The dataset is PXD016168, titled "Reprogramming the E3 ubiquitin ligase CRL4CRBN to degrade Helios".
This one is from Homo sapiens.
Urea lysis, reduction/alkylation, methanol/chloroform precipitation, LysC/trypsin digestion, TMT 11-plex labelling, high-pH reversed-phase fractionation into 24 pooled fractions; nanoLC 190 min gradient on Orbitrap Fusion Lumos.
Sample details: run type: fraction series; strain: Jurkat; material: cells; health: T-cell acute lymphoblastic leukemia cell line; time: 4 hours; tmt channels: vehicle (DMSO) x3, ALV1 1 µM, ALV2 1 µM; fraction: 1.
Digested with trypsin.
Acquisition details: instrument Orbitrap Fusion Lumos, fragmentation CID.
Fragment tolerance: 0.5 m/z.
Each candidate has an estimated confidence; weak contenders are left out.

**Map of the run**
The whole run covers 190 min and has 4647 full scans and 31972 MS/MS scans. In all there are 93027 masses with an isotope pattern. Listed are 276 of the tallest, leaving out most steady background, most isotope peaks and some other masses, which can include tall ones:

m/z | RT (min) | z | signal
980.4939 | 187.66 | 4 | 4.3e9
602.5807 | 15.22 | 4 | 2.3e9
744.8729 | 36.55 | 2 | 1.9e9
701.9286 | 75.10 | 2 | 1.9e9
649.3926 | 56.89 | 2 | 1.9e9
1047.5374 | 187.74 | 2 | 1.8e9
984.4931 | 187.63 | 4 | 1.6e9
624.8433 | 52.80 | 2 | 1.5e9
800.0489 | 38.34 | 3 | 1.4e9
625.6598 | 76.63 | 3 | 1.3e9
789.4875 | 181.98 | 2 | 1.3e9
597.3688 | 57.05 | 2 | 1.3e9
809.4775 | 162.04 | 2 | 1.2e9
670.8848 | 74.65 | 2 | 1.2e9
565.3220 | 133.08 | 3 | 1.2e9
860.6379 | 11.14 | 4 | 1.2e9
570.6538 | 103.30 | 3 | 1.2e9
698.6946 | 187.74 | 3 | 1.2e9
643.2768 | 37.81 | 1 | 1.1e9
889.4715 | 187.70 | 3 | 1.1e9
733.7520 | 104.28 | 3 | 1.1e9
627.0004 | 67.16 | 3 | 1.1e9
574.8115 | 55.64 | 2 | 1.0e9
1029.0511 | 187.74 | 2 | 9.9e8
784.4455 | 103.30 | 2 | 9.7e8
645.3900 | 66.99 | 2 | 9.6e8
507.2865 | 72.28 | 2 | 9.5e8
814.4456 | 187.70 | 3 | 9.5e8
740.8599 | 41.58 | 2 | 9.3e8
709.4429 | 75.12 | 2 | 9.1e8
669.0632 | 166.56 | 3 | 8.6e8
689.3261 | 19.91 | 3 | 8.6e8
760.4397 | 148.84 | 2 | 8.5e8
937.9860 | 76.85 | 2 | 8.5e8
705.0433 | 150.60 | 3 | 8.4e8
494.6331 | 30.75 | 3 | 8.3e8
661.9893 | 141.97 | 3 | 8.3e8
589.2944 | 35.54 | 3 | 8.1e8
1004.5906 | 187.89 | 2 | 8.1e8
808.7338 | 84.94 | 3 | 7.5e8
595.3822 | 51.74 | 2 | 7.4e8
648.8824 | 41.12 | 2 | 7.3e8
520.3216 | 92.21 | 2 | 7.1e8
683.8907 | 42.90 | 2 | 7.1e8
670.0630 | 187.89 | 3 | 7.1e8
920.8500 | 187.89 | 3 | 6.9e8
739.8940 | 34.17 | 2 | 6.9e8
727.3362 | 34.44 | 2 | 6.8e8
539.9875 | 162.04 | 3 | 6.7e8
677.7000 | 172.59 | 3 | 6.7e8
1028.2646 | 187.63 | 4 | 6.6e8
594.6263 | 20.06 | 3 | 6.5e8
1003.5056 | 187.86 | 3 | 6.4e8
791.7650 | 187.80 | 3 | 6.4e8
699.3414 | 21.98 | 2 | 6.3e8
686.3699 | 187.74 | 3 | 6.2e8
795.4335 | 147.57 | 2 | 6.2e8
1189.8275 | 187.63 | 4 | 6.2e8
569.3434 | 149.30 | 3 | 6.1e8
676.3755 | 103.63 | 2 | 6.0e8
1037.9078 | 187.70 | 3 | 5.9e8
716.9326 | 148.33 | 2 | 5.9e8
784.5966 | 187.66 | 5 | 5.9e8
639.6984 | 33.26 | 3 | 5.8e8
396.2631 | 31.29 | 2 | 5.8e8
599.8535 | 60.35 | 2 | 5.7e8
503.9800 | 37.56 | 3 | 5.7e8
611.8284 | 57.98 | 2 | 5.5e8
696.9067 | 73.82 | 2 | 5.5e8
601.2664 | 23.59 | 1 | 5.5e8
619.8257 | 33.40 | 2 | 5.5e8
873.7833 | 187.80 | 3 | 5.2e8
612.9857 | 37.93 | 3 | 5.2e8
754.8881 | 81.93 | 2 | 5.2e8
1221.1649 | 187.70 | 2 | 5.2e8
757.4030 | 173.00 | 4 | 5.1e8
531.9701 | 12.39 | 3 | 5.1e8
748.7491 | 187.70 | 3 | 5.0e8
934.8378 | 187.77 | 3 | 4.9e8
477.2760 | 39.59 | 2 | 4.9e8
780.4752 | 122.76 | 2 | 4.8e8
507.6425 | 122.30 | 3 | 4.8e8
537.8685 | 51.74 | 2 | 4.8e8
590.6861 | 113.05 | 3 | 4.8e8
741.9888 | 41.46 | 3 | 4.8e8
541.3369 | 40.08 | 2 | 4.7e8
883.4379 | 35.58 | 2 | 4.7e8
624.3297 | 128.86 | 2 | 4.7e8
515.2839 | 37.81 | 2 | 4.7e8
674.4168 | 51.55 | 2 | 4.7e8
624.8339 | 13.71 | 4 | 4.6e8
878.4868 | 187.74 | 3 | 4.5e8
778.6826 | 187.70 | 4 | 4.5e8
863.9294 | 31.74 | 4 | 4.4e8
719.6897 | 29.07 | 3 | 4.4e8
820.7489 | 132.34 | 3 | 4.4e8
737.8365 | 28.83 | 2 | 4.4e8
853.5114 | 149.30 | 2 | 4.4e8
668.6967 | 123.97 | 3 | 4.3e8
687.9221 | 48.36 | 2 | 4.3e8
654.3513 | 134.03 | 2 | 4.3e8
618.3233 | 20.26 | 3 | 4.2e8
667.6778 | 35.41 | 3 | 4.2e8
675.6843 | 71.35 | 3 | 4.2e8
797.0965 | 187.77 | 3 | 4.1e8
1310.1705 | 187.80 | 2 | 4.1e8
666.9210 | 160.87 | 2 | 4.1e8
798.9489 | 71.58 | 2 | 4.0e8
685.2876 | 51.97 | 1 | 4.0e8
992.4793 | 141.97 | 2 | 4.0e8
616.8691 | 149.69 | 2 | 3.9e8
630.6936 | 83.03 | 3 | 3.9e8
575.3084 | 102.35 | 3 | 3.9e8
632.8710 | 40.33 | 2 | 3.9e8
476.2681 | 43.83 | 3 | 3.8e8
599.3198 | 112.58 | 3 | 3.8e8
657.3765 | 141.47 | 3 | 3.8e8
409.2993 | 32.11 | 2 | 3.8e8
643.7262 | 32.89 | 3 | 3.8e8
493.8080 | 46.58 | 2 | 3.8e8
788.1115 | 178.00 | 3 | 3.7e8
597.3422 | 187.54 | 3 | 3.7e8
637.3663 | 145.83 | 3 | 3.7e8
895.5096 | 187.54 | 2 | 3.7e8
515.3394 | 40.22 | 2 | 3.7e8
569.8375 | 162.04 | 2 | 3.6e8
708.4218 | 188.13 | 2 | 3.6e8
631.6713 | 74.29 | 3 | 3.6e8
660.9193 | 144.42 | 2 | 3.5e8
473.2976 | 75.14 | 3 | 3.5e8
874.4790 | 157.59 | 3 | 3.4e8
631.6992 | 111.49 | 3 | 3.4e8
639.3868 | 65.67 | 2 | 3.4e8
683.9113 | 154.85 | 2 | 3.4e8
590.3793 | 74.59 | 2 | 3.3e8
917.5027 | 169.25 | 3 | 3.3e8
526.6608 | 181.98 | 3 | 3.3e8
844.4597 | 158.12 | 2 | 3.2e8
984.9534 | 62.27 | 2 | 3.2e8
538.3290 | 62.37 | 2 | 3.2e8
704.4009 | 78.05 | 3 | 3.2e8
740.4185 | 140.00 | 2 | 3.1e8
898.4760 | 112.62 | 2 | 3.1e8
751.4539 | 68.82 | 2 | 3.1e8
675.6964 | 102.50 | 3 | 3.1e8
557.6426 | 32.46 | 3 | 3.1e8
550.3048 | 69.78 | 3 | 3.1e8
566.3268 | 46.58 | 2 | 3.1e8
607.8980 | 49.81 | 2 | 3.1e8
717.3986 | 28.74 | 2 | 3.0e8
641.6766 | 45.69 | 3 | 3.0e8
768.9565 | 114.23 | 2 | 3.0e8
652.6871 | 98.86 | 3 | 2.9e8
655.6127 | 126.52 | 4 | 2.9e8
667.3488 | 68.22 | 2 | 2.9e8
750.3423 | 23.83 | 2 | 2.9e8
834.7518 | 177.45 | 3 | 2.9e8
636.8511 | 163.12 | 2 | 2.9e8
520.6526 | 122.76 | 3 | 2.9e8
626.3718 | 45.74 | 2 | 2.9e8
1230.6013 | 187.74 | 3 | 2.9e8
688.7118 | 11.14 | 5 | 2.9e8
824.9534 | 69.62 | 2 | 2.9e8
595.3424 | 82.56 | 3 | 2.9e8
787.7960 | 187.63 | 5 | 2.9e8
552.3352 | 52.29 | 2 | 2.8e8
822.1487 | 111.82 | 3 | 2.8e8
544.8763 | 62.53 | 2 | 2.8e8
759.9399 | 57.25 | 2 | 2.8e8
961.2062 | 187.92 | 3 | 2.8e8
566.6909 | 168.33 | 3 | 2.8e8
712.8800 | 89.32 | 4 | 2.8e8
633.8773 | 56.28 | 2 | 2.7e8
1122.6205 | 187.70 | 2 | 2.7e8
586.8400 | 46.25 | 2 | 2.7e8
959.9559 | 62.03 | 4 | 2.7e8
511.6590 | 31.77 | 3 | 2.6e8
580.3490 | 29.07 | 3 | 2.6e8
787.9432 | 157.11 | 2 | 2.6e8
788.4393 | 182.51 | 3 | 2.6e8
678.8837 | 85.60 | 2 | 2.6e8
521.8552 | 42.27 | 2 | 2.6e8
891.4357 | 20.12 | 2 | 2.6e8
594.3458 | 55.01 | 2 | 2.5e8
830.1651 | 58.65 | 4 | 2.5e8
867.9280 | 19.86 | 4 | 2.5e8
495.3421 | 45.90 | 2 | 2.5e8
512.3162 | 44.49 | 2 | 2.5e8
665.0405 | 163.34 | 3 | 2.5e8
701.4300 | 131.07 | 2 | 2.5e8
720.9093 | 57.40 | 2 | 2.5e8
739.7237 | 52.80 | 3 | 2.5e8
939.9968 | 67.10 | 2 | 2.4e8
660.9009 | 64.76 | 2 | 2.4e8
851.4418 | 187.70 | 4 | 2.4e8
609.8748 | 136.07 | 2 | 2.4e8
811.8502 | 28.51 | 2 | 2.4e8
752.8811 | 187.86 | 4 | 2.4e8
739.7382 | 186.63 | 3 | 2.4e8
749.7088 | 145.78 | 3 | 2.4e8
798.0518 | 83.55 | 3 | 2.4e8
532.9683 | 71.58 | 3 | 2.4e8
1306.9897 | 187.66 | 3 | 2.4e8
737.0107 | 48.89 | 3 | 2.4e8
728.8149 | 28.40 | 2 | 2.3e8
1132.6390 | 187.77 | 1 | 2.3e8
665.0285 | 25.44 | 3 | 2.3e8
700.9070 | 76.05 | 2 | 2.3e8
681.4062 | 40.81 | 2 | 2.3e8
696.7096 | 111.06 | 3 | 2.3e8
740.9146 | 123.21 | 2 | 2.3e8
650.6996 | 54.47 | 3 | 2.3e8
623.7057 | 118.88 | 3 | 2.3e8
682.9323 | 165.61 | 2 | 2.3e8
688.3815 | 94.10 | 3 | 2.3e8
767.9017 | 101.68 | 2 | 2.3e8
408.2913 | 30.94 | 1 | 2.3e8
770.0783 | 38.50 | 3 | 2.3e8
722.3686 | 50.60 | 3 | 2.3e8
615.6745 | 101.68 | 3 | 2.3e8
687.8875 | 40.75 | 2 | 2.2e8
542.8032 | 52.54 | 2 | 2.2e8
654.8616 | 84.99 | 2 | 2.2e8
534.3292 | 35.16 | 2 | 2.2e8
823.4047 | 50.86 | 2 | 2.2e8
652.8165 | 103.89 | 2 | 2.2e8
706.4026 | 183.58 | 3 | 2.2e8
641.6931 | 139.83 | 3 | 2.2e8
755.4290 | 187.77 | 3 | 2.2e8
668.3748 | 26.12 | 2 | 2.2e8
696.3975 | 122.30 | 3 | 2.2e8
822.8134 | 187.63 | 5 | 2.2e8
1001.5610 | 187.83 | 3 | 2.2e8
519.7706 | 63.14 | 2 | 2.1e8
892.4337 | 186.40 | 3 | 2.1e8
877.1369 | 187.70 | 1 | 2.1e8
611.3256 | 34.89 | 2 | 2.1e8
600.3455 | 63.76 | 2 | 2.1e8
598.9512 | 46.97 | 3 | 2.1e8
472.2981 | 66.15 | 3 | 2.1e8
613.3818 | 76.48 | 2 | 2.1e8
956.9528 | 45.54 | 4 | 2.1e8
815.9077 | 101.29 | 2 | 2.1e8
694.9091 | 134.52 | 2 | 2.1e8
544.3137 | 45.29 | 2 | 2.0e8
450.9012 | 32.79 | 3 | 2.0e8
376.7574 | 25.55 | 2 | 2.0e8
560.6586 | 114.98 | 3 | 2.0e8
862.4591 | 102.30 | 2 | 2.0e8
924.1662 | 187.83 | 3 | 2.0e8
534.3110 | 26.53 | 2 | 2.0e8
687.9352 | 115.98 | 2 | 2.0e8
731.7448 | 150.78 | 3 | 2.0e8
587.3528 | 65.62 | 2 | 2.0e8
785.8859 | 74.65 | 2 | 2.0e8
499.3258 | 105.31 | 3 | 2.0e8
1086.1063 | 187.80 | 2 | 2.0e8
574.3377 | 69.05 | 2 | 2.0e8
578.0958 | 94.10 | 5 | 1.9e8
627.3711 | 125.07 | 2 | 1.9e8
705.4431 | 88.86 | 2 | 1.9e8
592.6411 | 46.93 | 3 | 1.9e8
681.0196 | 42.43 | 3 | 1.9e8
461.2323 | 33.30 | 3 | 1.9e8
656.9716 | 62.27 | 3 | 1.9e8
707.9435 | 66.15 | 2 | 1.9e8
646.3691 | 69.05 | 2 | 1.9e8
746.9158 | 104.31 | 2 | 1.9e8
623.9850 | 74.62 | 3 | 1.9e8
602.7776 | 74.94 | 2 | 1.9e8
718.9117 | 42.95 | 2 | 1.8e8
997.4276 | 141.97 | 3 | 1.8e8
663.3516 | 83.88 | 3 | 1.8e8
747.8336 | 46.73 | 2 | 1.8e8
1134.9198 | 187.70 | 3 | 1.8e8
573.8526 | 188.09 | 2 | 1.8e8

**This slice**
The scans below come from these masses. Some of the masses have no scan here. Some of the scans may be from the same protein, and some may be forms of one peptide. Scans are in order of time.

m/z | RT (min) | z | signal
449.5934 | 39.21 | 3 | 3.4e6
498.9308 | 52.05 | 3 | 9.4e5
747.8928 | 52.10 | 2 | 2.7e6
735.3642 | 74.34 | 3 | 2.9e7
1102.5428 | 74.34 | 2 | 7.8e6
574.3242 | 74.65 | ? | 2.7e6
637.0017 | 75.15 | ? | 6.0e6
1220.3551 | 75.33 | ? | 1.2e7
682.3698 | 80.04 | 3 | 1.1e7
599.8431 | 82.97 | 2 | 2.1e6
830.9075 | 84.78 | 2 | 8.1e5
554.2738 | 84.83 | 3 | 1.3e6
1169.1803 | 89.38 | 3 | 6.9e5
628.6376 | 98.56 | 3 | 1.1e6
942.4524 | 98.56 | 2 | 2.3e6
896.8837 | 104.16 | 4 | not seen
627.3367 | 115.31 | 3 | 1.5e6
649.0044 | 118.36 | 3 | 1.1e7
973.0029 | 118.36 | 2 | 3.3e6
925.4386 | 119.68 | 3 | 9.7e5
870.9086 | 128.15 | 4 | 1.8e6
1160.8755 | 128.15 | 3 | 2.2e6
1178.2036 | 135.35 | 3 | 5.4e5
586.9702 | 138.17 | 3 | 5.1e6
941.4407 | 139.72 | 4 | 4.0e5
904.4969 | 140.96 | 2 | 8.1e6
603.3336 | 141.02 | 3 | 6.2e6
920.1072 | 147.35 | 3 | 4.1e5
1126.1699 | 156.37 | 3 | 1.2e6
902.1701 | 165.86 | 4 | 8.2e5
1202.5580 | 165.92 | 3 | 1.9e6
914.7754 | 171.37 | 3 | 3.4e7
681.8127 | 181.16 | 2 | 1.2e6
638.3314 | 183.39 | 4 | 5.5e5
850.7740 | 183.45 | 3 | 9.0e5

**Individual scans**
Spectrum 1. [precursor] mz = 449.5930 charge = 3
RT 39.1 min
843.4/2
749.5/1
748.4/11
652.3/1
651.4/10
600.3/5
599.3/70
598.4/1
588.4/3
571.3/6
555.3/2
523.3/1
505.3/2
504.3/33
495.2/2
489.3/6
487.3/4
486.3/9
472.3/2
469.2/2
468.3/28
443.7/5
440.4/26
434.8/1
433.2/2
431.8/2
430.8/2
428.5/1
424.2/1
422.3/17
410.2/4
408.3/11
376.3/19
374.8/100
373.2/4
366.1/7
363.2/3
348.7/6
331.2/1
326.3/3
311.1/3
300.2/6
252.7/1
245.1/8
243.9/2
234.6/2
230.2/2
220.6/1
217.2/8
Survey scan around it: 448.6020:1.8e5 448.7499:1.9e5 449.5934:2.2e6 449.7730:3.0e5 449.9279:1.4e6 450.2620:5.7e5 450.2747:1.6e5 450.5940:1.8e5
Leading candidate: (tmt)-THMPFQK(tmt) (99%)
Fragment assignments:
300.2 → b3++
326.3 → y3++
348.7 → b4++
374.8 → y4++
376.3 → y1
422.3 → b5++
440.4 → y5++ or a2
468.3 → b2
469.2 → b2 isotope
486.3 → b6++ or y2-H2O
504.3 → y2
505.3 → y2 isotope
571.3 → a3
599.3 → b3
600.3 → b3 isotope
651.4 → y3
652.3 → y3 isotope
748.4 → y4
749.5 → y4 isotope
843.4 → b5

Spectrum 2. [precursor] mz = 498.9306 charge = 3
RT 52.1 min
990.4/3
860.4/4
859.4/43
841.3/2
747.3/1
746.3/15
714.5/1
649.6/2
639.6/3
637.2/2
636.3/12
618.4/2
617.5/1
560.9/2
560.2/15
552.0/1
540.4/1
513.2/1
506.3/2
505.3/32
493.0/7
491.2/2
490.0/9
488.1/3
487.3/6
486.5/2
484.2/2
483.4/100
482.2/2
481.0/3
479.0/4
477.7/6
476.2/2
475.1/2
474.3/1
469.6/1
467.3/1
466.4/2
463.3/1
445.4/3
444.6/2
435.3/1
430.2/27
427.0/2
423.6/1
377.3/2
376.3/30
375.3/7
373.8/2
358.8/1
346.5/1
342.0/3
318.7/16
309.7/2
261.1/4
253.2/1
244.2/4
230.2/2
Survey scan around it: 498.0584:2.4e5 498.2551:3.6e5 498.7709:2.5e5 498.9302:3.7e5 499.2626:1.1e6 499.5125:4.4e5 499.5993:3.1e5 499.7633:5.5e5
Leading candidate: (tmt)-EEEELMEK(tmt) (99%)
Fragment assignments:
318.7 → y3++
373.8 → b4++
375.3 → y4++
376.3 → y1
377.3 → y1 isotope
430.2 → b5++
493.0 → parent-H2O+++
505.3 → y2
506.3 → y2 isotope
560.2 → b7++
636.3 → y3
637.2 → y3 isotope
746.3 → b4
747.3 → b4 isotope
859.4 → b5
990.4 → b6

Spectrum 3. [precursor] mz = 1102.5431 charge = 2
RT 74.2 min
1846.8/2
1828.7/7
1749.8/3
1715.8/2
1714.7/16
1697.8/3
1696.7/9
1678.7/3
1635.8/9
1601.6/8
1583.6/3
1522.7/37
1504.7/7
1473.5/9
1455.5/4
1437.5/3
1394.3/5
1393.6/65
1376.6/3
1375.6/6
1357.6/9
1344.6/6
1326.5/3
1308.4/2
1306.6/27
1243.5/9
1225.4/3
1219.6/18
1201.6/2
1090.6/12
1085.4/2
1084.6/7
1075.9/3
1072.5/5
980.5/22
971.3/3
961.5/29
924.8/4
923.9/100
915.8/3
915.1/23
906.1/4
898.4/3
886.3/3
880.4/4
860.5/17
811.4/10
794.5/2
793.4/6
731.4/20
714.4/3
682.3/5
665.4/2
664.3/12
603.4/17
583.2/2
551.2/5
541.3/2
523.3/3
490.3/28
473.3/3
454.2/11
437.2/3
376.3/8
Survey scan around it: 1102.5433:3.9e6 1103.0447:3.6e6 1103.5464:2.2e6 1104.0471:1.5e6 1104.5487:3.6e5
Leading candidate: EDLPNLESSEETEQINK(tmt) (99%)
Fragment assignments:
376.3 → y1
437.2 → b4-H2O
473.3 → y2-NH3
490.3 → y2
541.3 → a5
551.2 → b5-H2O
603.4 → y3
664.3 → b6-H2O
682.3 → b6
714.4 → y4-NH3
731.4 → y4
793.4 → b7-H2O
794.5 → b7-H2O isotope
811.4 → b7
860.5 → y5
880.4 → b8-H2O
898.4 → b8
915.1 → y14-H2O++
923.9 → y14++
961.5 → y6
980.5 → y15++
1072.5 → y7-H2O
1090.6 → y7
1201.6 → y8-H2O
1219.6 → y8
1243.5 → b11
1306.6 → y9
1326.5 → b12-H2O
1344.6 → b12
1375.6 → y10-H2O
1393.6 → y10
1455.5 → b13-H2O
1473.5 → b13
1504.7 → y11-H2O
1522.7 → y11
1583.6 → b14-H2O
1601.6 → b14
1635.8 → y12
1696.7 → b15-H2O
1714.7 → b15
1715.8 → b15 isotope
1749.8 → y13
1828.7 → b16
1846.8 → y14

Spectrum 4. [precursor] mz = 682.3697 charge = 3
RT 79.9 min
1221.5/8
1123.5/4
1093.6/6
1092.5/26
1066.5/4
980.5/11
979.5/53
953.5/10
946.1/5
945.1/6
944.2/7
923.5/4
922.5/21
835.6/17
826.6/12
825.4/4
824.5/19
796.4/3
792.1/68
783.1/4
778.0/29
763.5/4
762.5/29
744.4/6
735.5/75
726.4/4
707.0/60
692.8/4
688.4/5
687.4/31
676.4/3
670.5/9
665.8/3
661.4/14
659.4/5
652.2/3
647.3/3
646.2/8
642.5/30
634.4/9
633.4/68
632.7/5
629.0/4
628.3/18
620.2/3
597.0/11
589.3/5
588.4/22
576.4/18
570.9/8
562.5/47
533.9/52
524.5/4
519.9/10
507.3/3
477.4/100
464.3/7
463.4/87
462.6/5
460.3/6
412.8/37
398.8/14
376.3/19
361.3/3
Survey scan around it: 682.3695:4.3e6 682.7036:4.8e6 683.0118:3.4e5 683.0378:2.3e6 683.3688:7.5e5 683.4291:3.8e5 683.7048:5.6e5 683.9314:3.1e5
Leading candidate: (tmt)-MVQVHELGC(cam)EGISK(tmt) (99%)
Fragment assignments:
361.3 → b1
376.3 → y1
412.8 → b5++
460.3 → b2
463.4 → y2
464.3 → y2 isotope
477.4 → b6++
533.9 → b7++
562.5 → b8++
576.4 → y3
588.4 → b3
589.3 → b3 isotope
633.4 → y4
634.4 → y4 isotope
642.5 → b9++
659.4 → a4
687.4 → b4
688.4 → b4 isotope
707.0 → b10++
726.4 → b11-H2O++
735.5 → b11++
744.4 → y5-H2O
762.5 → y5
763.5 → y5 isotope
792.1 → b12++
824.5 → b5
825.4 → b5 isotope
826.6 → b13-H2O++
835.6 → b13++
922.5 → y6
923.5 → y6 isotope
953.5 → b6
979.5 → y7
980.5 → y7 isotope
1066.5 → b7
1092.5 → y8
1093.6 → y8 isotope
1123.5 → b8
1221.5 → y9

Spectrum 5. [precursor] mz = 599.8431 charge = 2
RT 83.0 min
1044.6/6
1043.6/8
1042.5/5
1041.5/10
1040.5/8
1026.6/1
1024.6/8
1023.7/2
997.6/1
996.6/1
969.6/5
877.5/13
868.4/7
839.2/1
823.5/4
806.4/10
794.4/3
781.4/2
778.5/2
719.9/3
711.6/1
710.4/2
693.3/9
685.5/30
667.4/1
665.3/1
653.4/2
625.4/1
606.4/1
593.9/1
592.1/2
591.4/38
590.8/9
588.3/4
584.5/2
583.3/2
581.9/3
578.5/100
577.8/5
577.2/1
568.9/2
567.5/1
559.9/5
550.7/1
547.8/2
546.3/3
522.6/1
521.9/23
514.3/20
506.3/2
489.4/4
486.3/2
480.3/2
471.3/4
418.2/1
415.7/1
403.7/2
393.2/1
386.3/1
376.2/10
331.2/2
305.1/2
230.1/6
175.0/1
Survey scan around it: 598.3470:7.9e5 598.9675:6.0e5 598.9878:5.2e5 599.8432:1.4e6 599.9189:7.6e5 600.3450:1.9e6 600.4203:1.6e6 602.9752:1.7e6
Leading candidate: (tmt)-TSQFIAFR (99%)
Fragment assignments:
305.1 → y2-NH3
376.2 → y3-NH3
489.4 → y4-NH3
546.3 → b3
590.8 → parent-H2O++
693.3 → b4
806.4 → b5
868.4 → y7
877.5 → b6
1024.6 → b7

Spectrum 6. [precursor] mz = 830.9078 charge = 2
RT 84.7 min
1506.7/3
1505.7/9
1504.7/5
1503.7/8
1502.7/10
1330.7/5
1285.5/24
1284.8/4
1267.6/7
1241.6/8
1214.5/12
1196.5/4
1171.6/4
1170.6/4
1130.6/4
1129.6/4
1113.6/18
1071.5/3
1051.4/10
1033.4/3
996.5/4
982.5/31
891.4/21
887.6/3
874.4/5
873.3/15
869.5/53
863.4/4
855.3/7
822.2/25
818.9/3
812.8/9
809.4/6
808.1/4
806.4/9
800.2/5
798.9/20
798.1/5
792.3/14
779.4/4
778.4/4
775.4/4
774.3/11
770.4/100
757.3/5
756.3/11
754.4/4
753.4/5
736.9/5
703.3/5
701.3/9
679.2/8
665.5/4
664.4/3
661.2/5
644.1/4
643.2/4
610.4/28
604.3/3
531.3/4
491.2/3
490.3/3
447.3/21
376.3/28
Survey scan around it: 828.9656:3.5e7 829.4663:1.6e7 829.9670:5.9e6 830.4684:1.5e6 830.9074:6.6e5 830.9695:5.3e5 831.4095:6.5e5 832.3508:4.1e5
Leading candidate: STAC(cam)QMLVC(cam)YAK(tmt) (99%)
Fragment assignments:
376.3 → y1
447.3 → y2
531.3 → b5-NH3
610.4 → y3
661.2 → b6-H2O
679.2 → b6
701.3 → y9++
736.9 → y10++
753.4 → y4-NH3
770.4 → y4
774.3 → b7-H2O
792.3 → b7
863.4 → a8
869.5 → y5
873.3 → b8-H2O
891.4 → b8
982.5 → y6
1033.4 → b9-H2O
1051.4 → b9
1113.6 → y7
1196.5 → b10-H2O
1214.5 → b10
1241.6 → y8
1267.6 → b11-H2O
1285.5 → b11

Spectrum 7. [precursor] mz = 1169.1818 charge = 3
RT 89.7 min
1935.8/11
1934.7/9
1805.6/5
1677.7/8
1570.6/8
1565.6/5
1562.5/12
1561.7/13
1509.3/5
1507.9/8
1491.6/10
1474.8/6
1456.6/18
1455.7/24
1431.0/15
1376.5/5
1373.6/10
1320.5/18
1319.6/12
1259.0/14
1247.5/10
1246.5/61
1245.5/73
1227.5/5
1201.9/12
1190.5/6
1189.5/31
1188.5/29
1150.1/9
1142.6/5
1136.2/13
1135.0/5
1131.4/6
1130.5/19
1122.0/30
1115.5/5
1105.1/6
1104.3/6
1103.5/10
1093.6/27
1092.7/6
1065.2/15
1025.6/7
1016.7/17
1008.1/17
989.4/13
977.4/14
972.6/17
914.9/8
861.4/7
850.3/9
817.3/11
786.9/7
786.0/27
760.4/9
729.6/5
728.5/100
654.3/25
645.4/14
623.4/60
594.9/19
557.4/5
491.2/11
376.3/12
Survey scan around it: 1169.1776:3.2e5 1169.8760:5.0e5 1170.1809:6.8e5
Leading candidate: (tmt)-GDSGVDTQNSEGN(deam)ADEEDPLGPNC(cam)YYDK(tmt) (95%)
Fragment assignments:
376.3 → y1
491.2 → y2
594.9 → y7++
623.4 → y8++
645.4 → b5
654.3 → y3
728.5 → y10++
760.4 → b6
786.0 → y11++
817.3 → y4
850.3 → y12++
861.4 → b7
914.9 → y13++
972.6 → y14++
977.4 → y5
989.4 → b8
1008.1 → y15++
1103.5 → b9
1104.3 → b9 isotope
1122.0 → b20-H2O++
1188.5 → y7
1190.5 → b10
1201.9 → y19++
1227.5 → y8-H2O
1245.5 → y8
1246.5 → y8 isotope
1259.0 → y20++
1319.6 → b11
1373.6 → y22++
1376.5 → b12
1431.0 → y23++
1455.7 → y10
1456.6 → y10 isotope
1491.6 → b13
1507.9 → b26++
1509.3 → y25++
1565.6 → b27++
1570.6 → y11
1677.7 → b15

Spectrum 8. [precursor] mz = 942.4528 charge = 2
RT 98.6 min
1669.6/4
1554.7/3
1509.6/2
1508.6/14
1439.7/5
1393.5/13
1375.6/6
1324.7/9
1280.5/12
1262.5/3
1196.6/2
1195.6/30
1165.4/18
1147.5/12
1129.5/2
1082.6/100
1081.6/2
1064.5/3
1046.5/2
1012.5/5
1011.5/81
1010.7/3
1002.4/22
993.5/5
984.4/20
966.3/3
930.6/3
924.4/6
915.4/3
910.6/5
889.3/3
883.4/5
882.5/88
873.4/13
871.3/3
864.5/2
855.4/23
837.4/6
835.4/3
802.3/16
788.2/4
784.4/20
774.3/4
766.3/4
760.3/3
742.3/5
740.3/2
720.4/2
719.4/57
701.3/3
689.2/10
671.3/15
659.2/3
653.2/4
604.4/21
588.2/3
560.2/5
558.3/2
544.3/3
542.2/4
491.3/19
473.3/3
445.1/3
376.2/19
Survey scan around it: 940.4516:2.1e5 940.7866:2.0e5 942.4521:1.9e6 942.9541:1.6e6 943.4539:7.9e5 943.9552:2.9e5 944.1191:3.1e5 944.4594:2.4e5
Leading candidate: TLDDDELAEYDLDK(tmt) (99%)
Fragment assignments:
376.2 → y1
445.1 → b4
473.3 → y2-H2O
491.3 → y2
542.2 → b5-H2O
560.2 → b5
604.4 → y3
671.3 → b6-H2O
689.2 → b6
701.3 → y4-H2O
719.4 → y4
774.3 → a7
784.4 → b7-H2O
802.3 → b7
835.4 → y12++
855.4 → b8-H2O
864.5 → y5-H2O
873.4 → b8
882.5 → y5
883.4 → y5 isotope
984.4 → b9-H2O
993.5 → y6-H2O
1002.4 → b9
1011.5 → y6
1012.5 → y6 isotope
1064.5 → y7-H2O
1082.6 → y7
1147.5 → b10-H2O
1165.4 → b10
1195.6 → y8
1196.6 → y8 isotope
1262.5 → b11-H2O
1280.5 → b11
1324.7 → y9
1375.6 → b12-H2O
1393.5 → b12
1439.7 → y10
1508.6 → b13
1509.6 → b13 isotope
1554.7 → y11
1669.6 → y12

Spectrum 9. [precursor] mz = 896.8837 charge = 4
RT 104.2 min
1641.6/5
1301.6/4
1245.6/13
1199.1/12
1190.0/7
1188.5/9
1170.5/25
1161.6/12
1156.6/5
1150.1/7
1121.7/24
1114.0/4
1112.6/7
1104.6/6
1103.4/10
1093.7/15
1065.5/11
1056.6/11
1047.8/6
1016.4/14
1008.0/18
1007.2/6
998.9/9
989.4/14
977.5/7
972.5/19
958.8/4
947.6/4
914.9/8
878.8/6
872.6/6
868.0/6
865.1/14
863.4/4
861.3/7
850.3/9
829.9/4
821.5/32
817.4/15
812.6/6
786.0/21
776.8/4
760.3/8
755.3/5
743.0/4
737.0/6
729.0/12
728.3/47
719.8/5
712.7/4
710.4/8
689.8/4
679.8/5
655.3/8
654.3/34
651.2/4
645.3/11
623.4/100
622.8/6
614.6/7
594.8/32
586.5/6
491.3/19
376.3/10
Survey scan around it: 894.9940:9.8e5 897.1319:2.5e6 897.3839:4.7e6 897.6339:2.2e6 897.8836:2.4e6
Relative to scan 7, this peptide measures about 78.98 Da heavier. Recurring here: that scan's y7, y7++, y8, y8++, y10++, y12++, y13++ and y14++.
Leading candidate: (tmt)-GDSGVDTQNS(ph)EGNADEEDPLGPNC(cam)YYDK(tmt) (95%)
Fragment assignments:
376.3 → y1
491.3 → y2
594.8 → y7++
623.4 → y8++
645.3 → b5
654.3 → y3
655.3 → y3 isotope
728.3 → y10++
760.3 → b6
786.0 → y11++ or b13++
817.4 → y4
821.5 → b14++
829.9 → b15-H3PO4++
850.3 → y12++
861.3 → b7
878.8 → b15++
914.9 → y13++
958.8 → b17-H3PO4++
972.5 → y14++
977.5 → y5
989.4 → b8
998.9 → b17-H2O++ or y15-H2O++
1008.0 → y15++ or b17++
1016.4 → b18-H3PO4++
1056.6 → b18-H2O++ or y16-NH3++
1093.7 → y17++
1103.4 → b9
1104.6 → b9 isotope
1114.0 → b19++
1121.7 → b20-H3PO4++
1150.1 → b21-H3PO4++
1161.6 → b20-H2O++
1170.5 → b20++ or y7-H2O
1188.5 → y7
1190.0 → b21-H2O++
1199.1 → b21++
1245.6 → y8
1301.6 → b11-H3PO4
1641.6 → b14

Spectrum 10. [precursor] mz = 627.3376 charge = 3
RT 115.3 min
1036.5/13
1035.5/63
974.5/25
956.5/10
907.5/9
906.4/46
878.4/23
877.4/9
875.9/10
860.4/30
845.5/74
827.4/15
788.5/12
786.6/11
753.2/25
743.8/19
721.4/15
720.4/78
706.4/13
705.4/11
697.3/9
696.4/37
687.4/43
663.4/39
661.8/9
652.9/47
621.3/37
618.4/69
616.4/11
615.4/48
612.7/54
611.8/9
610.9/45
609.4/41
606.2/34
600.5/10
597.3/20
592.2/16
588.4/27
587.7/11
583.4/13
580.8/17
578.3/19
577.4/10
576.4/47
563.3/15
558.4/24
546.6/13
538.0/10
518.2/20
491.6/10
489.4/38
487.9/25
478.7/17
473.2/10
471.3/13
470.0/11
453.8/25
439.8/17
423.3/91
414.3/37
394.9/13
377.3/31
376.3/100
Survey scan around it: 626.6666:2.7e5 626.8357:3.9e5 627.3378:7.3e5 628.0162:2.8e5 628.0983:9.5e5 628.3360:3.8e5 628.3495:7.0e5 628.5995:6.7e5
Leading candidate: (tmt)-FAGSAGWEGT(-h2o)ESLK(tmt) (50%); else (tmt)-FAGSAGWEGTE(-h2o)SLK(tmt) (35%); else anything else (15%)
Too few site-determining ions to place the modification firmly.
Fragment assignments under the best match:
376.3 → y1
394.9 → y5++
423.3 → y6++
453.8 → b7++
487.9 → y7++
489.4 → y2
518.2 → b8++
558.4 → y3-H2O
576.4 → y3
577.4 → y3 isotope
580.8 → y8++
588.4 → b10++
592.2 → b4
609.4 → y9++
621.3 → parent-H2O+++
652.9 → b11++
663.4 → b5
687.4 → b12-H2O++ or y4-H2O
696.4 → b12++
705.4 → y4
720.4 → b6
721.4 → b6 isotope
753.2 → b13++
788.5 → y5
845.5 → y6
906.4 → b7
907.5 → b7 isotope
974.5 → y7
1035.5 → b8
1036.5 → b8 isotope

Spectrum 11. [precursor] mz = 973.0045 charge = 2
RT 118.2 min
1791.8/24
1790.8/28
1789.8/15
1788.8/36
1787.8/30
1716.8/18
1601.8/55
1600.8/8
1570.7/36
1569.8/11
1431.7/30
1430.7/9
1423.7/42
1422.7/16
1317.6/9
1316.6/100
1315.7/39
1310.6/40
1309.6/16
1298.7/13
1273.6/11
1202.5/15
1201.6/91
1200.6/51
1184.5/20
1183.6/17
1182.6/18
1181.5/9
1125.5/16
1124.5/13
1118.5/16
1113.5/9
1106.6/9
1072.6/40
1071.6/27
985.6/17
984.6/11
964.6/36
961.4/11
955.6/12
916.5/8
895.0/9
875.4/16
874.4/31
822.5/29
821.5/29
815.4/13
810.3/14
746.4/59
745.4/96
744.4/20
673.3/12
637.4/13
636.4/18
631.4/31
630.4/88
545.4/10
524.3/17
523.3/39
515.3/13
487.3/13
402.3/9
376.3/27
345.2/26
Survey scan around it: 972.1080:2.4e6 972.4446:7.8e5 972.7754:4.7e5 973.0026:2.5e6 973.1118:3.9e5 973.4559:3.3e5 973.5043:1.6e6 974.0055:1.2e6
Leading candidate: (tmt)-DGIDDESYGQIFK(tmt) (99%)
Fragment assignments:
345.2 → b1
376.3 → y1
402.3 → b2
487.3 → a3
515.3 → b3
523.3 → y2
524.3 → y2 isotope
630.4 → b4
631.4 → b4 isotope
636.4 → y3
745.4 → b5
746.4 → b5 isotope
821.5 → y5
874.4 → b6
875.4 → b6 isotope
961.4 → b7
984.6 → y6
1071.6 → y7
1106.6 → b8-H2O
1124.5 → b8
1181.5 → b9
1182.6 → y8-H2O
1200.6 → y8
1298.7 → y9-NH3
1309.6 → b10
1315.7 → y9
1422.7 → b11
1430.7 → y10
1569.8 → b12
1600.8 → y12

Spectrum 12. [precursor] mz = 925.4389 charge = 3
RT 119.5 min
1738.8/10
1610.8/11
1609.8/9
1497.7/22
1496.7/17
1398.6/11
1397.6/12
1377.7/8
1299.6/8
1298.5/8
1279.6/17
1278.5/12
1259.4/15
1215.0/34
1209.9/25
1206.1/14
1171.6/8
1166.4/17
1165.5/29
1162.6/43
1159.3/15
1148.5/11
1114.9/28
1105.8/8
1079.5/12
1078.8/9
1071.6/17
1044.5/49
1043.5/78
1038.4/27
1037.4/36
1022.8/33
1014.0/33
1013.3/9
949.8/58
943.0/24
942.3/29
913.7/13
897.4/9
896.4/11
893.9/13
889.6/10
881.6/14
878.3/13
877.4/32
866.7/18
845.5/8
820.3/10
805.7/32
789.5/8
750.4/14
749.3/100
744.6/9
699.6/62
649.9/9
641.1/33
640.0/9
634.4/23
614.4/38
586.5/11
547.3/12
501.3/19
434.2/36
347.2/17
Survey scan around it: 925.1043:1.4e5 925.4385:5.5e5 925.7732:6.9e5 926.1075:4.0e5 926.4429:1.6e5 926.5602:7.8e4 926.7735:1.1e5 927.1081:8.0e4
Leading candidate: (tmt)-VM(ox)EM(ox)YQPSAVVLQC(cam)GADSLSGDR (99%)
Fragment assignments:
347.2 → y3
434.2 → y4
547.3 → y5
614.4 → b8++
634.4 → y6
640.0 → y12++
649.9 → b9++
699.6 → b10++
749.3 → y7
750.4 → y7 isotope
805.7 → b12++
820.3 → y8
866.7 → y17++
877.4 → y9
878.3 → y9 isotope
949.8 → b14++
1013.3 → b16++
1037.4 → y10
1038.4 → y10 isotope
1043.5 → b6
1044.5 → b6 isotope
1114.9 → b18++
1148.5 → y11-NH3
1165.5 → y11
1166.4 → y11 isotope
1215.0 → b20++
1278.5 → y12
1298.5 → b9
1299.6 → b9 isotope
1377.7 → y13
1397.6 → b10
1398.6 → b10 isotope
1496.7 → b11
1609.8 → b12
1610.8 → b12 isotope

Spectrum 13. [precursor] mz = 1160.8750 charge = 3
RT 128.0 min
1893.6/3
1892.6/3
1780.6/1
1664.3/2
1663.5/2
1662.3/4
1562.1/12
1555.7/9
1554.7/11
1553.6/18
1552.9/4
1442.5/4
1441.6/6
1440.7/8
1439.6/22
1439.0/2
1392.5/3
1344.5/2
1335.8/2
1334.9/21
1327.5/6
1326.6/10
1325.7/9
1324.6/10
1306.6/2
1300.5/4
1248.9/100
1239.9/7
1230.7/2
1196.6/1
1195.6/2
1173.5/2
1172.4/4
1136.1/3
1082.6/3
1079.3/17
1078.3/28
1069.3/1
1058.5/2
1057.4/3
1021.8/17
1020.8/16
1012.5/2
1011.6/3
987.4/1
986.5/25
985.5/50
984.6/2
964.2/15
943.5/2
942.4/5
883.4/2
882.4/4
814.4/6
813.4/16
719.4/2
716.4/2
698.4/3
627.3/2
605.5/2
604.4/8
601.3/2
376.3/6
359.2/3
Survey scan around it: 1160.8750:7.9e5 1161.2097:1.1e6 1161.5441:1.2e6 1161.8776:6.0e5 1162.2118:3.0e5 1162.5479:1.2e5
Compared with scan 8, the neutral mass is about 1596.71 Da heavier. The peaks in common include scan 8's y1, y3, y4, y5, y8, y9 and y11.
Leading candidate: (tmt)-EPLEDGDPEDDRTLDDDELAEYDLDK(tmt) (99%)
Fragment assignments:
359.2 → b1
376.3 → y1
604.4 → y3
605.5 → y3 isotope
698.4 → b4
719.4 → y4
813.4 → b5
814.4 → b5 isotope
882.4 → y5
883.4 → y5 isotope
942.4 → y14++
964.2 → b15++
985.5 → b7
986.5 → b7 isotope
1020.8 → y15++
1021.8 → b16++
1078.3 → y16++
1195.6 → y8
1196.6 → y8 isotope
1248.9 → y19++
1324.6 → y9
1325.7 → y9 isotope
1326.6 → b10
1327.5 → b10 isotope
1334.9 → y21++
1553.6 → b25++
1554.7 → y11
1555.7 → y11 isotope
1562.1 → y25++

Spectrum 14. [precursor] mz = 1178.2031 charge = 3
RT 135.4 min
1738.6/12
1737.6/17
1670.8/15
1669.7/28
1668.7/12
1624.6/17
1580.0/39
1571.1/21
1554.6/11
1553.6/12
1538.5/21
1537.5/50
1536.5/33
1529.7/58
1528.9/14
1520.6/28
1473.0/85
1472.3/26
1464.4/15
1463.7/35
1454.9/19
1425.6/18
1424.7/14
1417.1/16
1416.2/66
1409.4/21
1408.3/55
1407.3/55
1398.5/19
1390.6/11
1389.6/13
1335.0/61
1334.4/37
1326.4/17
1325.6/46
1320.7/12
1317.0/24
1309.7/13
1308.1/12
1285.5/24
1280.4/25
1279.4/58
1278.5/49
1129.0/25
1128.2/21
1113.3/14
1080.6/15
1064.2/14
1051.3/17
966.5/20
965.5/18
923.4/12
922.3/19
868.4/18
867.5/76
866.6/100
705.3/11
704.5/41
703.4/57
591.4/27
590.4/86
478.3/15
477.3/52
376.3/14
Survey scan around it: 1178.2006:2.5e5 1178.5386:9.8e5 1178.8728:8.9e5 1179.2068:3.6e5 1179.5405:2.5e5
Leading candidate: RQDEDYDEQVEESLQDEDDNDVYILTK(tmt) (99%)
Fragment assignments:
376.3 → y1
477.3 → y2
478.3 → y2 isotope
590.4 → y3
591.4 → y3 isotope
703.4 → y4
866.6 → y5
922.3 → b7
923.4 → b7 isotope
965.5 → y6
1051.3 → b8
1080.6 → y7
1128.2 → y17++
1278.5 → b10
1309.7 → y9
1334.4 → b22++
1424.7 → y10
1472.3 → b24++
1528.9 → b25++
1536.5 → b12
1553.6 → y11
1554.6 → y11 isotope
1624.6 → y25++
1668.7 → y12

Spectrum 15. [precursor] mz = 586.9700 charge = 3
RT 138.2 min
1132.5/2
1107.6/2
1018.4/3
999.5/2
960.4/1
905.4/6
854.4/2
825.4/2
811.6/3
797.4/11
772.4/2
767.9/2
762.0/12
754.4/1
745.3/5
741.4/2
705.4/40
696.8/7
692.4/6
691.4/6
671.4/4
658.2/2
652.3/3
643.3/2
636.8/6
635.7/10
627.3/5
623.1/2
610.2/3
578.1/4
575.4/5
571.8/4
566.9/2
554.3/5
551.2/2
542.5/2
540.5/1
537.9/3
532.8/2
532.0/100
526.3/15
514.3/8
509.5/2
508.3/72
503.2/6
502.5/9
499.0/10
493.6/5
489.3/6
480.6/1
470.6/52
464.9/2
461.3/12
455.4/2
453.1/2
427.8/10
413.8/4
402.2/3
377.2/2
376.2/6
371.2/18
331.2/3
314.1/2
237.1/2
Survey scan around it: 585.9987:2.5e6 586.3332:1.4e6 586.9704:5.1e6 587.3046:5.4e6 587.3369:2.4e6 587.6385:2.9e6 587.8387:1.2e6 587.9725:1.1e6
Leading candidate: (tmt)-FHINLC(cam)SGNHIAF (99%)
Fragment assignments:
237.1 → y2
371.2 → b4++
427.8 → b5++
470.6 → b10+++
499.0 → b6-H2O++
502.5 → b11-H2O+++
508.3 → b6++ or b11+++
514.3 → b2
526.3 → b12-H2O+++ or b12-NH3+++
532.0 → b12+++
627.3 → b3
705.4 → b10++
745.3 → y7
762.0 → b11++
797.4 → b12++
854.4 → b5
905.4 → y8
1018.4 → y9
1132.5 → y10

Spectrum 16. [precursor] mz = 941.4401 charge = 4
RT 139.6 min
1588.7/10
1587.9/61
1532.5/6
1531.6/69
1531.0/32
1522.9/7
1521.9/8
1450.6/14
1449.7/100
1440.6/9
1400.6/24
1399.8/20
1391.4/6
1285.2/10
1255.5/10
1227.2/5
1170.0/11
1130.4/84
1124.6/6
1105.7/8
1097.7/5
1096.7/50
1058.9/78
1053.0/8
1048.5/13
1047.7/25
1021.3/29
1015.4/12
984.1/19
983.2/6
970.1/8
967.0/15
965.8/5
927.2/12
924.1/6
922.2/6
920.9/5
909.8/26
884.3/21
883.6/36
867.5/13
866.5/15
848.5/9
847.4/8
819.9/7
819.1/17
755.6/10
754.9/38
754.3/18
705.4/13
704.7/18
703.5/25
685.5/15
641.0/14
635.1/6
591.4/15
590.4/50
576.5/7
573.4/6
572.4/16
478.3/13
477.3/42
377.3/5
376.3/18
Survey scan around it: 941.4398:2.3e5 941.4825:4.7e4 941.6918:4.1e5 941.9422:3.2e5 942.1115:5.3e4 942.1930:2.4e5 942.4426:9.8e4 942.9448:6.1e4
Leading candidate: (tmt)-RQDEDYDEQ(deam)VEESLQDEDDNDVYILTK(tmt) (35%); else (tmt)-RQDEDYDEQVEESLQ(deam)DEDDNDVYILTK(tmt) (25%); else (tmt)-RQ(deam)DEDYDEQVEESLQDEDDNDVYILTK(tmt) (20%); else (tmt)-RQDEDYDEQVEESLQDEDDN(deam)DVYILTK(tmt) (10%)
Too few site-determining ions to place the modification firmly.
Fragment assignments under the best match:
376.3 → y1
377.3 → y1 isotope
477.3 → y2
478.3 → y2 isotope
572.4 → y3-H2O
576.5 → b7++
590.4 → y3
591.4 → y3 isotope
641.0 → b8++
685.5 → y4-H2O
703.5 → y4
705.4 → b9++
754.9 → b10++
848.5 → y5-H2O
866.5 → y5
965.8 → y6
984.1 → b14++
1096.7 → b16-H2O++
1105.7 → b16++
1170.0 → b17++
1285.2 → b19++
1399.8 → b21++
1531.0 → b23++

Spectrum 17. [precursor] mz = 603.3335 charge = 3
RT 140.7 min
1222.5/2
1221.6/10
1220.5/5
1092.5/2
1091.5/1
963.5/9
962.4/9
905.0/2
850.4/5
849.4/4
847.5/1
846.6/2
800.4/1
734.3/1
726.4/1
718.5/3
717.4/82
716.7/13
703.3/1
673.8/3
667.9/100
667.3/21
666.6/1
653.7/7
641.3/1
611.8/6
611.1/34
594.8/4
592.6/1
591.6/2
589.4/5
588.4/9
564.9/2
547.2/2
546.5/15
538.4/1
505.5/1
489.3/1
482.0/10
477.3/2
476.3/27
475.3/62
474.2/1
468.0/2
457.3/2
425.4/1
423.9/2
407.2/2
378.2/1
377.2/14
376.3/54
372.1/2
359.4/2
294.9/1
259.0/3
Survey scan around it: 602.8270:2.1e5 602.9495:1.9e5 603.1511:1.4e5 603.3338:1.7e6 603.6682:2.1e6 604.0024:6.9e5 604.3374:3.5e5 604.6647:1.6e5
Leading candidate: (tmt)-FNDQDIEEIVK(tmt) (99%)
Fragment assignments:
376.3 → y1
423.9 → y5++
475.3 → y2
476.3 → y2 isotope
482.0 → b6++
546.5 → b7++
588.4 → y3
589.4 → y3 isotope
611.1 → b8++
667.3 → b9++
716.7 → b10++ or y10++
717.4 → y4
718.5 → y4 isotope
846.6 → y5
847.5 → y5 isotope
849.4 → b5
962.4 → b6
1091.5 → b7
1220.5 → b8

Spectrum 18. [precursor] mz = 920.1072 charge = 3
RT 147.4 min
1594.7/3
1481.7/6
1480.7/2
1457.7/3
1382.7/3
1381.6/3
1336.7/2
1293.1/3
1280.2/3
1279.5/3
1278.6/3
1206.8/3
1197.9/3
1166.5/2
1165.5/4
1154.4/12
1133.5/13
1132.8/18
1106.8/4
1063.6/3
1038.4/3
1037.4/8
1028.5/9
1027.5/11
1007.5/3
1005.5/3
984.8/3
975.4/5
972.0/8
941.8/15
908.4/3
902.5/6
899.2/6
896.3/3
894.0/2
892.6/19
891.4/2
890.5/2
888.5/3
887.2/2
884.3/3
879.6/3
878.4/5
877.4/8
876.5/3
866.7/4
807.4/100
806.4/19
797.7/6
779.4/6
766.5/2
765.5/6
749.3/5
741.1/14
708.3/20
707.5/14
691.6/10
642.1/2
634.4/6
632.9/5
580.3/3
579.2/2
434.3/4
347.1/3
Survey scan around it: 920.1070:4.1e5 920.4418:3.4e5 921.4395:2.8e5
Compared with scan 12, the neutral mass is about 16.00 Da lighter. Shared peaks include that scan's y3, y4, y6, y7, y9, y10, y11 and y12. Shifted by that mass, divided by the ion's charge: that scan's b6 to 1027.5, b10 to 1381.6, b10++ to 691.6, b11 to 1480.7, b14++ to 941.8.
Leading candidate: (tmt)-VM(ox)EMYQPSAVVLQC(cam)GADSLSGDR (55%); else (tmt)-VMEM(ox)YQPSAVVLQC(cam)GADSLSGDR (45%)
Too few site-determining ions to place the modification firmly.
Fragment assignments under the best match:
347.1 → y3
434.3 → y4
634.4 → y6
691.6 → b10++
708.3 → a4
741.1 → b11++
749.3 → y7
877.4 → y9
878.4 → y9 isotope
941.8 → b14++
1005.5 → b16++
1027.5 → b6
1028.5 → b6 isotope
1037.4 → y10
1038.4 → y10 isotope
1154.4 → b19-H2O++ or b19-NH3++
1165.5 → y11
1166.5 → y11 isotope
1278.6 → y12
1381.6 → b10
1480.7 → b11

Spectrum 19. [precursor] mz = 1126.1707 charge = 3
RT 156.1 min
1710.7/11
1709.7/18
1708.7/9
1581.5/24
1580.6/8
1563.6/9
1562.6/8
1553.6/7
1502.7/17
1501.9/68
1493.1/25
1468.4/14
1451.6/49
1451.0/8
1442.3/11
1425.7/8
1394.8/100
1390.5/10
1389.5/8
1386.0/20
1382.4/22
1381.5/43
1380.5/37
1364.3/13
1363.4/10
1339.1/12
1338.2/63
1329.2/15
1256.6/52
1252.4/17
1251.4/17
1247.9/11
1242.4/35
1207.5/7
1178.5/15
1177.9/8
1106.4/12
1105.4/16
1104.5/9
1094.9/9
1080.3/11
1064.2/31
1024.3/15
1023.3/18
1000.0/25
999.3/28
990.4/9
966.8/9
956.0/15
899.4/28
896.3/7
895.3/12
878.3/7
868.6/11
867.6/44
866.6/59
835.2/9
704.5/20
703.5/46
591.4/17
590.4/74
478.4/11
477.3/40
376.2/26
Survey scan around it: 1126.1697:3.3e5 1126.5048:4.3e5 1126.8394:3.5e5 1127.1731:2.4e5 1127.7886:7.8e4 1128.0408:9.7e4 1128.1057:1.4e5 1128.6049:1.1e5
Against scan 14, this peptide measures about 156.10 Da lighter. Shared peaks include that scan's y1, y2, y3, y4 and y5. Moved by the same mass, divided by the ion's charge: that scan's b8 to 895.3 (b7 here), b12 to 1380.5 (b11 here), b25++ to 1451.0 (b24++ here).
Leading candidate: QDEDYDEQVEESLQDEDDNDVYILTK(tmt) (99%)
Fragment assignments:
376.2 → y1
477.3 → y2
478.4 → y2 isotope
590.4 → y3
591.4 → y3 isotope
703.5 → y4
704.5 → y4 isotope
835.2 → y12++
866.6 → y5
878.3 → b7-NH3
895.3 → b7
896.3 → b7 isotope
999.3 → y15++
1023.3 → b8
1105.4 → b9-NH3
1106.4 → b9-NH3 isotope
1177.9 → y18++
1251.4 → b10
1363.4 → b11-NH3 or y21++
1380.5 → b11
1451.0 → b24++
1562.6 → b13-H2O
1563.6 → b13-NH3
1580.6 → b13
1708.7 → b14

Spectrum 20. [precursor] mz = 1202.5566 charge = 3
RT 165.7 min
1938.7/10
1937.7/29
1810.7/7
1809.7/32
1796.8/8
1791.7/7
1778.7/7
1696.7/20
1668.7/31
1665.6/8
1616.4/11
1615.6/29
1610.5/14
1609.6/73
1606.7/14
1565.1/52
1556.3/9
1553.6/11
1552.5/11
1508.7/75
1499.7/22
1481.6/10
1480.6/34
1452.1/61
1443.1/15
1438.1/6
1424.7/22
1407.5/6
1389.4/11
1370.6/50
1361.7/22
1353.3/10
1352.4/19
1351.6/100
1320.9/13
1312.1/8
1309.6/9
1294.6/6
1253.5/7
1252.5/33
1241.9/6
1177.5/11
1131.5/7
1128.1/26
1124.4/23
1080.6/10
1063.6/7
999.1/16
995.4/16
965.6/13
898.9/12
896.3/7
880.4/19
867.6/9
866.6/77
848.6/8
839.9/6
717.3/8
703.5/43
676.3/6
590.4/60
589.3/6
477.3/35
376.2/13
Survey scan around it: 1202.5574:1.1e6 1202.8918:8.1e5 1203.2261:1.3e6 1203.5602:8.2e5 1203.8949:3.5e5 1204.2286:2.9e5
Against scan 19, this peptide measures about 229.16 Da heavier. The peaks in common include that scan's y1, y2, y3, y4, y5, y15++ and y18++. Moved by the same mass: scan 19's b7 to 1124.4, b8 to 1252.5, b10 to 1480.6, b11 to 1609.6, b13 to 1809.7.
Leading candidate: (tmt)-QDEDYDEQVEESLQDEDDNDVYILTK(tmt) (98%)
Fragment assignments:
376.2 → y1
477.3 → y2
590.4 → y3
676.3 → b9++
703.5 → y4
717.3 → b4
866.6 → y5
867.6 → y5 isotope
880.4 → b5
896.3 → b13-H2O++
898.9 → y13++
965.6 → y6
995.4 → b6
999.1 → y15++
1080.6 → y7
1124.4 → b7
1128.1 → y17++
1177.5 → y18++
1241.9 → y19++
1252.5 → b8
1253.5 → b8 isotope
1309.6 → y9
1312.1 → b20-H2O++
1320.9 → b20++
1351.6 → b9
1352.4 → b9 isotope
1361.7 → b21-H2O++
1370.6 → b21++
1424.7 → y10
1443.1 → b22-H2O++
1452.1 → b22++
1480.6 → b10
1481.6 → b10 isotope
1499.7 → b23-H2O++
1508.7 → b23++
1553.6 → y11
1556.3 → b24-H2O++
1565.1 → b24++
1606.7 → b25-H2O++
1609.6 → b11
1610.5 → b11 isotope
1615.6 → b25++ or y25-H2O++
1668.7 → y12
1696.7 → b12
1791.7 → b13-H2O
1796.8 → y13
1809.7 → b13
1810.7 → b13 isotope
1937.7 → b14
1938.7 → b14 isotope

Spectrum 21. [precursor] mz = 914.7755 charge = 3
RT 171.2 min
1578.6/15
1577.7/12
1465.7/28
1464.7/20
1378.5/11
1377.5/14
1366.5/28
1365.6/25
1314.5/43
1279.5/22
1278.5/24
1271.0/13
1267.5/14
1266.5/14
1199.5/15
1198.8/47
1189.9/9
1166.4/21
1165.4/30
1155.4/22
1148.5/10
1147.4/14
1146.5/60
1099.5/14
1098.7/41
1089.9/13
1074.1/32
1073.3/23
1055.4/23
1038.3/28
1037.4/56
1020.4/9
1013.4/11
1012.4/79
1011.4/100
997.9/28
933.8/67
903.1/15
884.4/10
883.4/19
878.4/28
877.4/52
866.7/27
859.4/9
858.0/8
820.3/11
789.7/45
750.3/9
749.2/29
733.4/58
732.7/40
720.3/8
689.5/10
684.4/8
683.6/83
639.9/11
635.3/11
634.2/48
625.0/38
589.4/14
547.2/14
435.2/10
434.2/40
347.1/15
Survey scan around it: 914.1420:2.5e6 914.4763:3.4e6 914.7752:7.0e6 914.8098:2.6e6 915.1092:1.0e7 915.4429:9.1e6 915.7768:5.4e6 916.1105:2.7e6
Against scan 12, this peptide measures about 31.99 Da lighter. Recurring here: scan 12's y8, y9, y10, y11, y12, y12++, y13 and y17++. Moved by the same mass: scan 12's b6 to 1011.4, b9 to 1266.5, b10 to 1365.6, b11 to 1464.7, b12 to 1577.7.
Leading candidate: (tmt)-VMEMYQPSAVVLQC(cam)GADSLSGDR (99%)
Fragment assignments:
347.1 → y3
434.2 → y4
435.2 → y4 isotope
547.2 → y5
634.2 → y6
635.3 → y6 isotope
639.9 → y12++
689.5 → y13++
720.3 → b4
733.4 → b11++
749.2 → y7
750.3 → y7 isotope
789.7 → b12++
820.3 → y8
859.4 → y9-H2O
866.7 → y17++
877.4 → y9
878.4 → y9 isotope
883.4 → b5
884.4 → b5 isotope
933.8 → b14++
997.9 → b16++
1011.4 → b6
1012.4 → b6 isotope
1020.4 → y10-NH3
1037.4 → y10
1038.3 → y10 isotope
1055.4 → b17++
1098.7 → b18++
1165.4 → y11
1166.4 → y11 isotope
1198.8 → b20++
1266.5 → b9
1267.5 → b9 isotope
1278.5 → y12
1279.5 → y12 isotope
1365.6 → b10
1377.5 → y13
1378.5 → y13 isotope
1464.7 → b11
1577.7 → b12

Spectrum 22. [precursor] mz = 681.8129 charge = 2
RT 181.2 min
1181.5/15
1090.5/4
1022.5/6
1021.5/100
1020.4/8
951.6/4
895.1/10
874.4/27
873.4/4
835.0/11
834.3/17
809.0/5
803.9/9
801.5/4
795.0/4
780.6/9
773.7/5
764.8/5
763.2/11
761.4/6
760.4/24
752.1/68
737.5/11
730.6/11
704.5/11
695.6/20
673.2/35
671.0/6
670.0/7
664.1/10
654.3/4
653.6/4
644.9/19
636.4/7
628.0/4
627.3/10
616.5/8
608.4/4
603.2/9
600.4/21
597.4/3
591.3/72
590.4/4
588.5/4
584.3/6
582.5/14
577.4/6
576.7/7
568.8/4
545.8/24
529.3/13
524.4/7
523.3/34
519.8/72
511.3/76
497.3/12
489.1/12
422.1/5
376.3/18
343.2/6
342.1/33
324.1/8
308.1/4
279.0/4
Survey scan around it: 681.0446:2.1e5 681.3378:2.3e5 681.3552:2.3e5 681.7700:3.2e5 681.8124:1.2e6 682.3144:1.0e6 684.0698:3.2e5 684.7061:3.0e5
Leading candidate: (tmt)-LWAC(cam)NFC(cam)Y (99%)
Fragment assignments:
324.1 → y2-H2O
342.1 → y2
343.2 → b1
489.1 → y3
511.3 → b2-H2O
529.3 → b2
600.4 → b3
603.2 → y4
673.2 → parent-H2O++
760.4 → b4
761.4 → b4 isotope
763.2 → y5
834.3 → y6
874.4 → b5
1020.4 → y7
1021.5 → b6
1022.5 → b6 isotope
1181.5 → b7

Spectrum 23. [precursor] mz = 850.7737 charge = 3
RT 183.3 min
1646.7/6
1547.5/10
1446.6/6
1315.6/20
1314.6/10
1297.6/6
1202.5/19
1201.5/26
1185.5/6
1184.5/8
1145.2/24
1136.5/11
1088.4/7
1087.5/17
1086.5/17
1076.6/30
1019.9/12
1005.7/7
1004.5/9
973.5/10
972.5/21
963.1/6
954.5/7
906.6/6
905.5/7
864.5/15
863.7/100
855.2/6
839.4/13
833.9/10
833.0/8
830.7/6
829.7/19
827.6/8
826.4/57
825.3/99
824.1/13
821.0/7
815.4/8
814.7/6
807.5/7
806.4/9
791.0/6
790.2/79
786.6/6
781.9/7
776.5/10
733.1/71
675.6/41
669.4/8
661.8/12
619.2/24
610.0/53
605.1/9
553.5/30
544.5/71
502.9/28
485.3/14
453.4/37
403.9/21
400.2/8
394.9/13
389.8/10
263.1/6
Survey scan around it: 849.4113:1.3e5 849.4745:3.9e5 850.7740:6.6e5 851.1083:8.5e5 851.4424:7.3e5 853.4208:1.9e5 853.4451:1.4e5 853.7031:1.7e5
Leading candidate: (tmt)-AALPSHVVTMLDNFPTNLHPM(ox) (98%)
Fragment assignments:
263.1 → y2
394.9 → b6-H2O++
400.2 → y3
403.9 → b6++
453.4 → b7++
485.3 → b3
502.9 → b8++
553.5 → b9++
610.0 → b10-H2O++
619.2 → b10++
669.4 → b5
675.6 → b11++
733.1 → b12++
790.2 → b13++
806.4 → b6
825.3 → y7
826.4 → y7 isotope
863.7 → b14++
905.5 → b7
954.5 → y8-H2O
972.5 → y8
973.5 → y8 isotope
1004.5 → b8
1005.7 → b8 isotope
1019.9 → b17++
1086.5 → y9
1201.5 → y10
1202.5 → y10 isotope
1297.6 → y11-NH3
1314.6 → y11

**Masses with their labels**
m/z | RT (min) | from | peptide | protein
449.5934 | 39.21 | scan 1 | (tmt)-THMPFQK(tmt) | LGALS9
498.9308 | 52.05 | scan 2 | (tmt)-EEEELMEK(tmt) | IK
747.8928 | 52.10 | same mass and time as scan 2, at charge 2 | (tmt)-EEEELMEK(tmt) | IK
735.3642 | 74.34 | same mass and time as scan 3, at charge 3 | EDLPNLESSEETEQINK(tmt) | VPS35
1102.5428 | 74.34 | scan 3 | EDLPNLESSEETEQINK(tmt) | VPS35
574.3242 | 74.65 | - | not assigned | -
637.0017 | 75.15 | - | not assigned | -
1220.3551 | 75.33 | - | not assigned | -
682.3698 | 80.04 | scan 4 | (tmt)-MVQVHELGC(cam)EGISK(tmt) | SEC23A
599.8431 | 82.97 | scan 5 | (tmt)-TSQFIAFR | HELB
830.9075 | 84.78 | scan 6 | STAC(cam)QMLVC(cam)YAK(tmt) | IPO5
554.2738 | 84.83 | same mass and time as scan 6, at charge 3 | STAC(cam)QMLVC(cam)YAK(tmt) | IPO5
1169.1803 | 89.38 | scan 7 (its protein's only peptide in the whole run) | (tmt)-GDSGVDTQNSEGN(deam)ADEEDPLGPNC(cam)YYDK(tmt) | LSM14A (rests on one peptide)
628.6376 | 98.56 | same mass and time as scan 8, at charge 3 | TLDDDELAEYDLDK(tmt) | PWP1
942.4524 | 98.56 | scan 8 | TLDDDELAEYDLDK(tmt) | PWP1
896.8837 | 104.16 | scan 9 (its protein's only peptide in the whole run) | (tmt)-GDSGVDTQNS(ph)EGNADEEDPLGPNC(cam)YYDK(tmt) | LSM14A (rests on one peptide)
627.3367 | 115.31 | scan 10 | (tmt)-FAGSAGWEGT(-h2o)ESLK(tmt) (site uncertain) | IK
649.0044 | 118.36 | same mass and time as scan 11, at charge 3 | (tmt)-DGIDDESYGQIFK(tmt) | HDAC2
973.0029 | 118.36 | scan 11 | (tmt)-DGIDDESYGQIFK(tmt) | HDAC2
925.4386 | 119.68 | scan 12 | (tmt)-VM(ox)EM(ox)YQPSAVVLQC(cam)GADSLSGDR | HDAC2
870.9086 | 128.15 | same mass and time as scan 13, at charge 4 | (tmt)-EPLEDGDPEDDRTLDDDELAEYDLDK(tmt) | PWP1
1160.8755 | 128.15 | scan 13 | (tmt)-EPLEDGDPEDDRTLDDDELAEYDLDK(tmt) | PWP1
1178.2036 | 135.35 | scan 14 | RQDEDYDEQVEESLQDEDDNDVYILTK(tmt) | IPO5
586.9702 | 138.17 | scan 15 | (tmt)-FHINLC(cam)SGNHIAF | LGALS9
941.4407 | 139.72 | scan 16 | (tmt)-RQDEDYDEQ(deam)VEESLQDEDDNDVYILTK(tmt) (site uncertain) | IPO5
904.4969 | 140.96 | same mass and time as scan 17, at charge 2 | (tmt)-FNDQDIEEIVK(tmt) | RTF1
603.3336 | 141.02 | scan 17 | (tmt)-FNDQDIEEIVK(tmt) | RTF1
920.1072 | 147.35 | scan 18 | (tmt)-VM(ox)EMYQPSAVVLQC(cam)GADSLSGDR (site uncertain) | HDAC2
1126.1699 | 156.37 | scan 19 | QDEDYDEQVEESLQDEDDNDVYILTK(tmt) | IPO5
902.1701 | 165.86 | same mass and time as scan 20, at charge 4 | (tmt)-QDEDYDEQVEESLQDEDDNDVYILTK(tmt) | IPO5
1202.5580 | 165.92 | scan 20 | (tmt)-QDEDYDEQVEESLQDEDDNDVYILTK(tmt) | IPO5
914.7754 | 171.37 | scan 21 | (tmt)-VMEMYQPSAVVLQC(cam)GADSLSGDR | HDAC2
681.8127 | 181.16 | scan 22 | (tmt)-LWAC(cam)NFC(cam)Y | SEC23A
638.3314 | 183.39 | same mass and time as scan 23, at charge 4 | (tmt)-AALPSHVVTMLDNFPTNLHPM(ox) | CS
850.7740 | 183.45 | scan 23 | (tmt)-AALPSHVVTMLDNFPTNLHPM(ox) | CS

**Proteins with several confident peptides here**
- Scans 1 and 15: 2 peptides of Galectin-9 (LGALS9, O00182). These scans cover residues 89-95 and 254-266 of its 355 residues.
- Scans 2 and 10: 2 peptides of Protein Red (IK, Q13123). These scans cover residues 184-191 and 414-427 of its 557 residues.
- Scans 4 and 22: 2 peptides of Protein transport protein Sec23A (SEC23A, Q15436). These scans cover residues 82-89 and 172-185 of its 765 residues.
- Scans 6, 14, 16, 19 and 20: 3 peptides of Importin-5 (IPO5, O00410). These scans cover residues 679-690 and 815-841 of its 1097 residues.
- Scans 8 and 13: 2 peptides of Periodic tryptophan protein 1 homolog (PWP1, Q13610). These scans cover residues 74-99 of its 501 residues.
- Scans 11, 12, 18 and 21: 2 peptides of Histone deacetylase 2 (HDAC2, Q92769). These scans cover residues 231-243 and 249-271 of its 488 residues.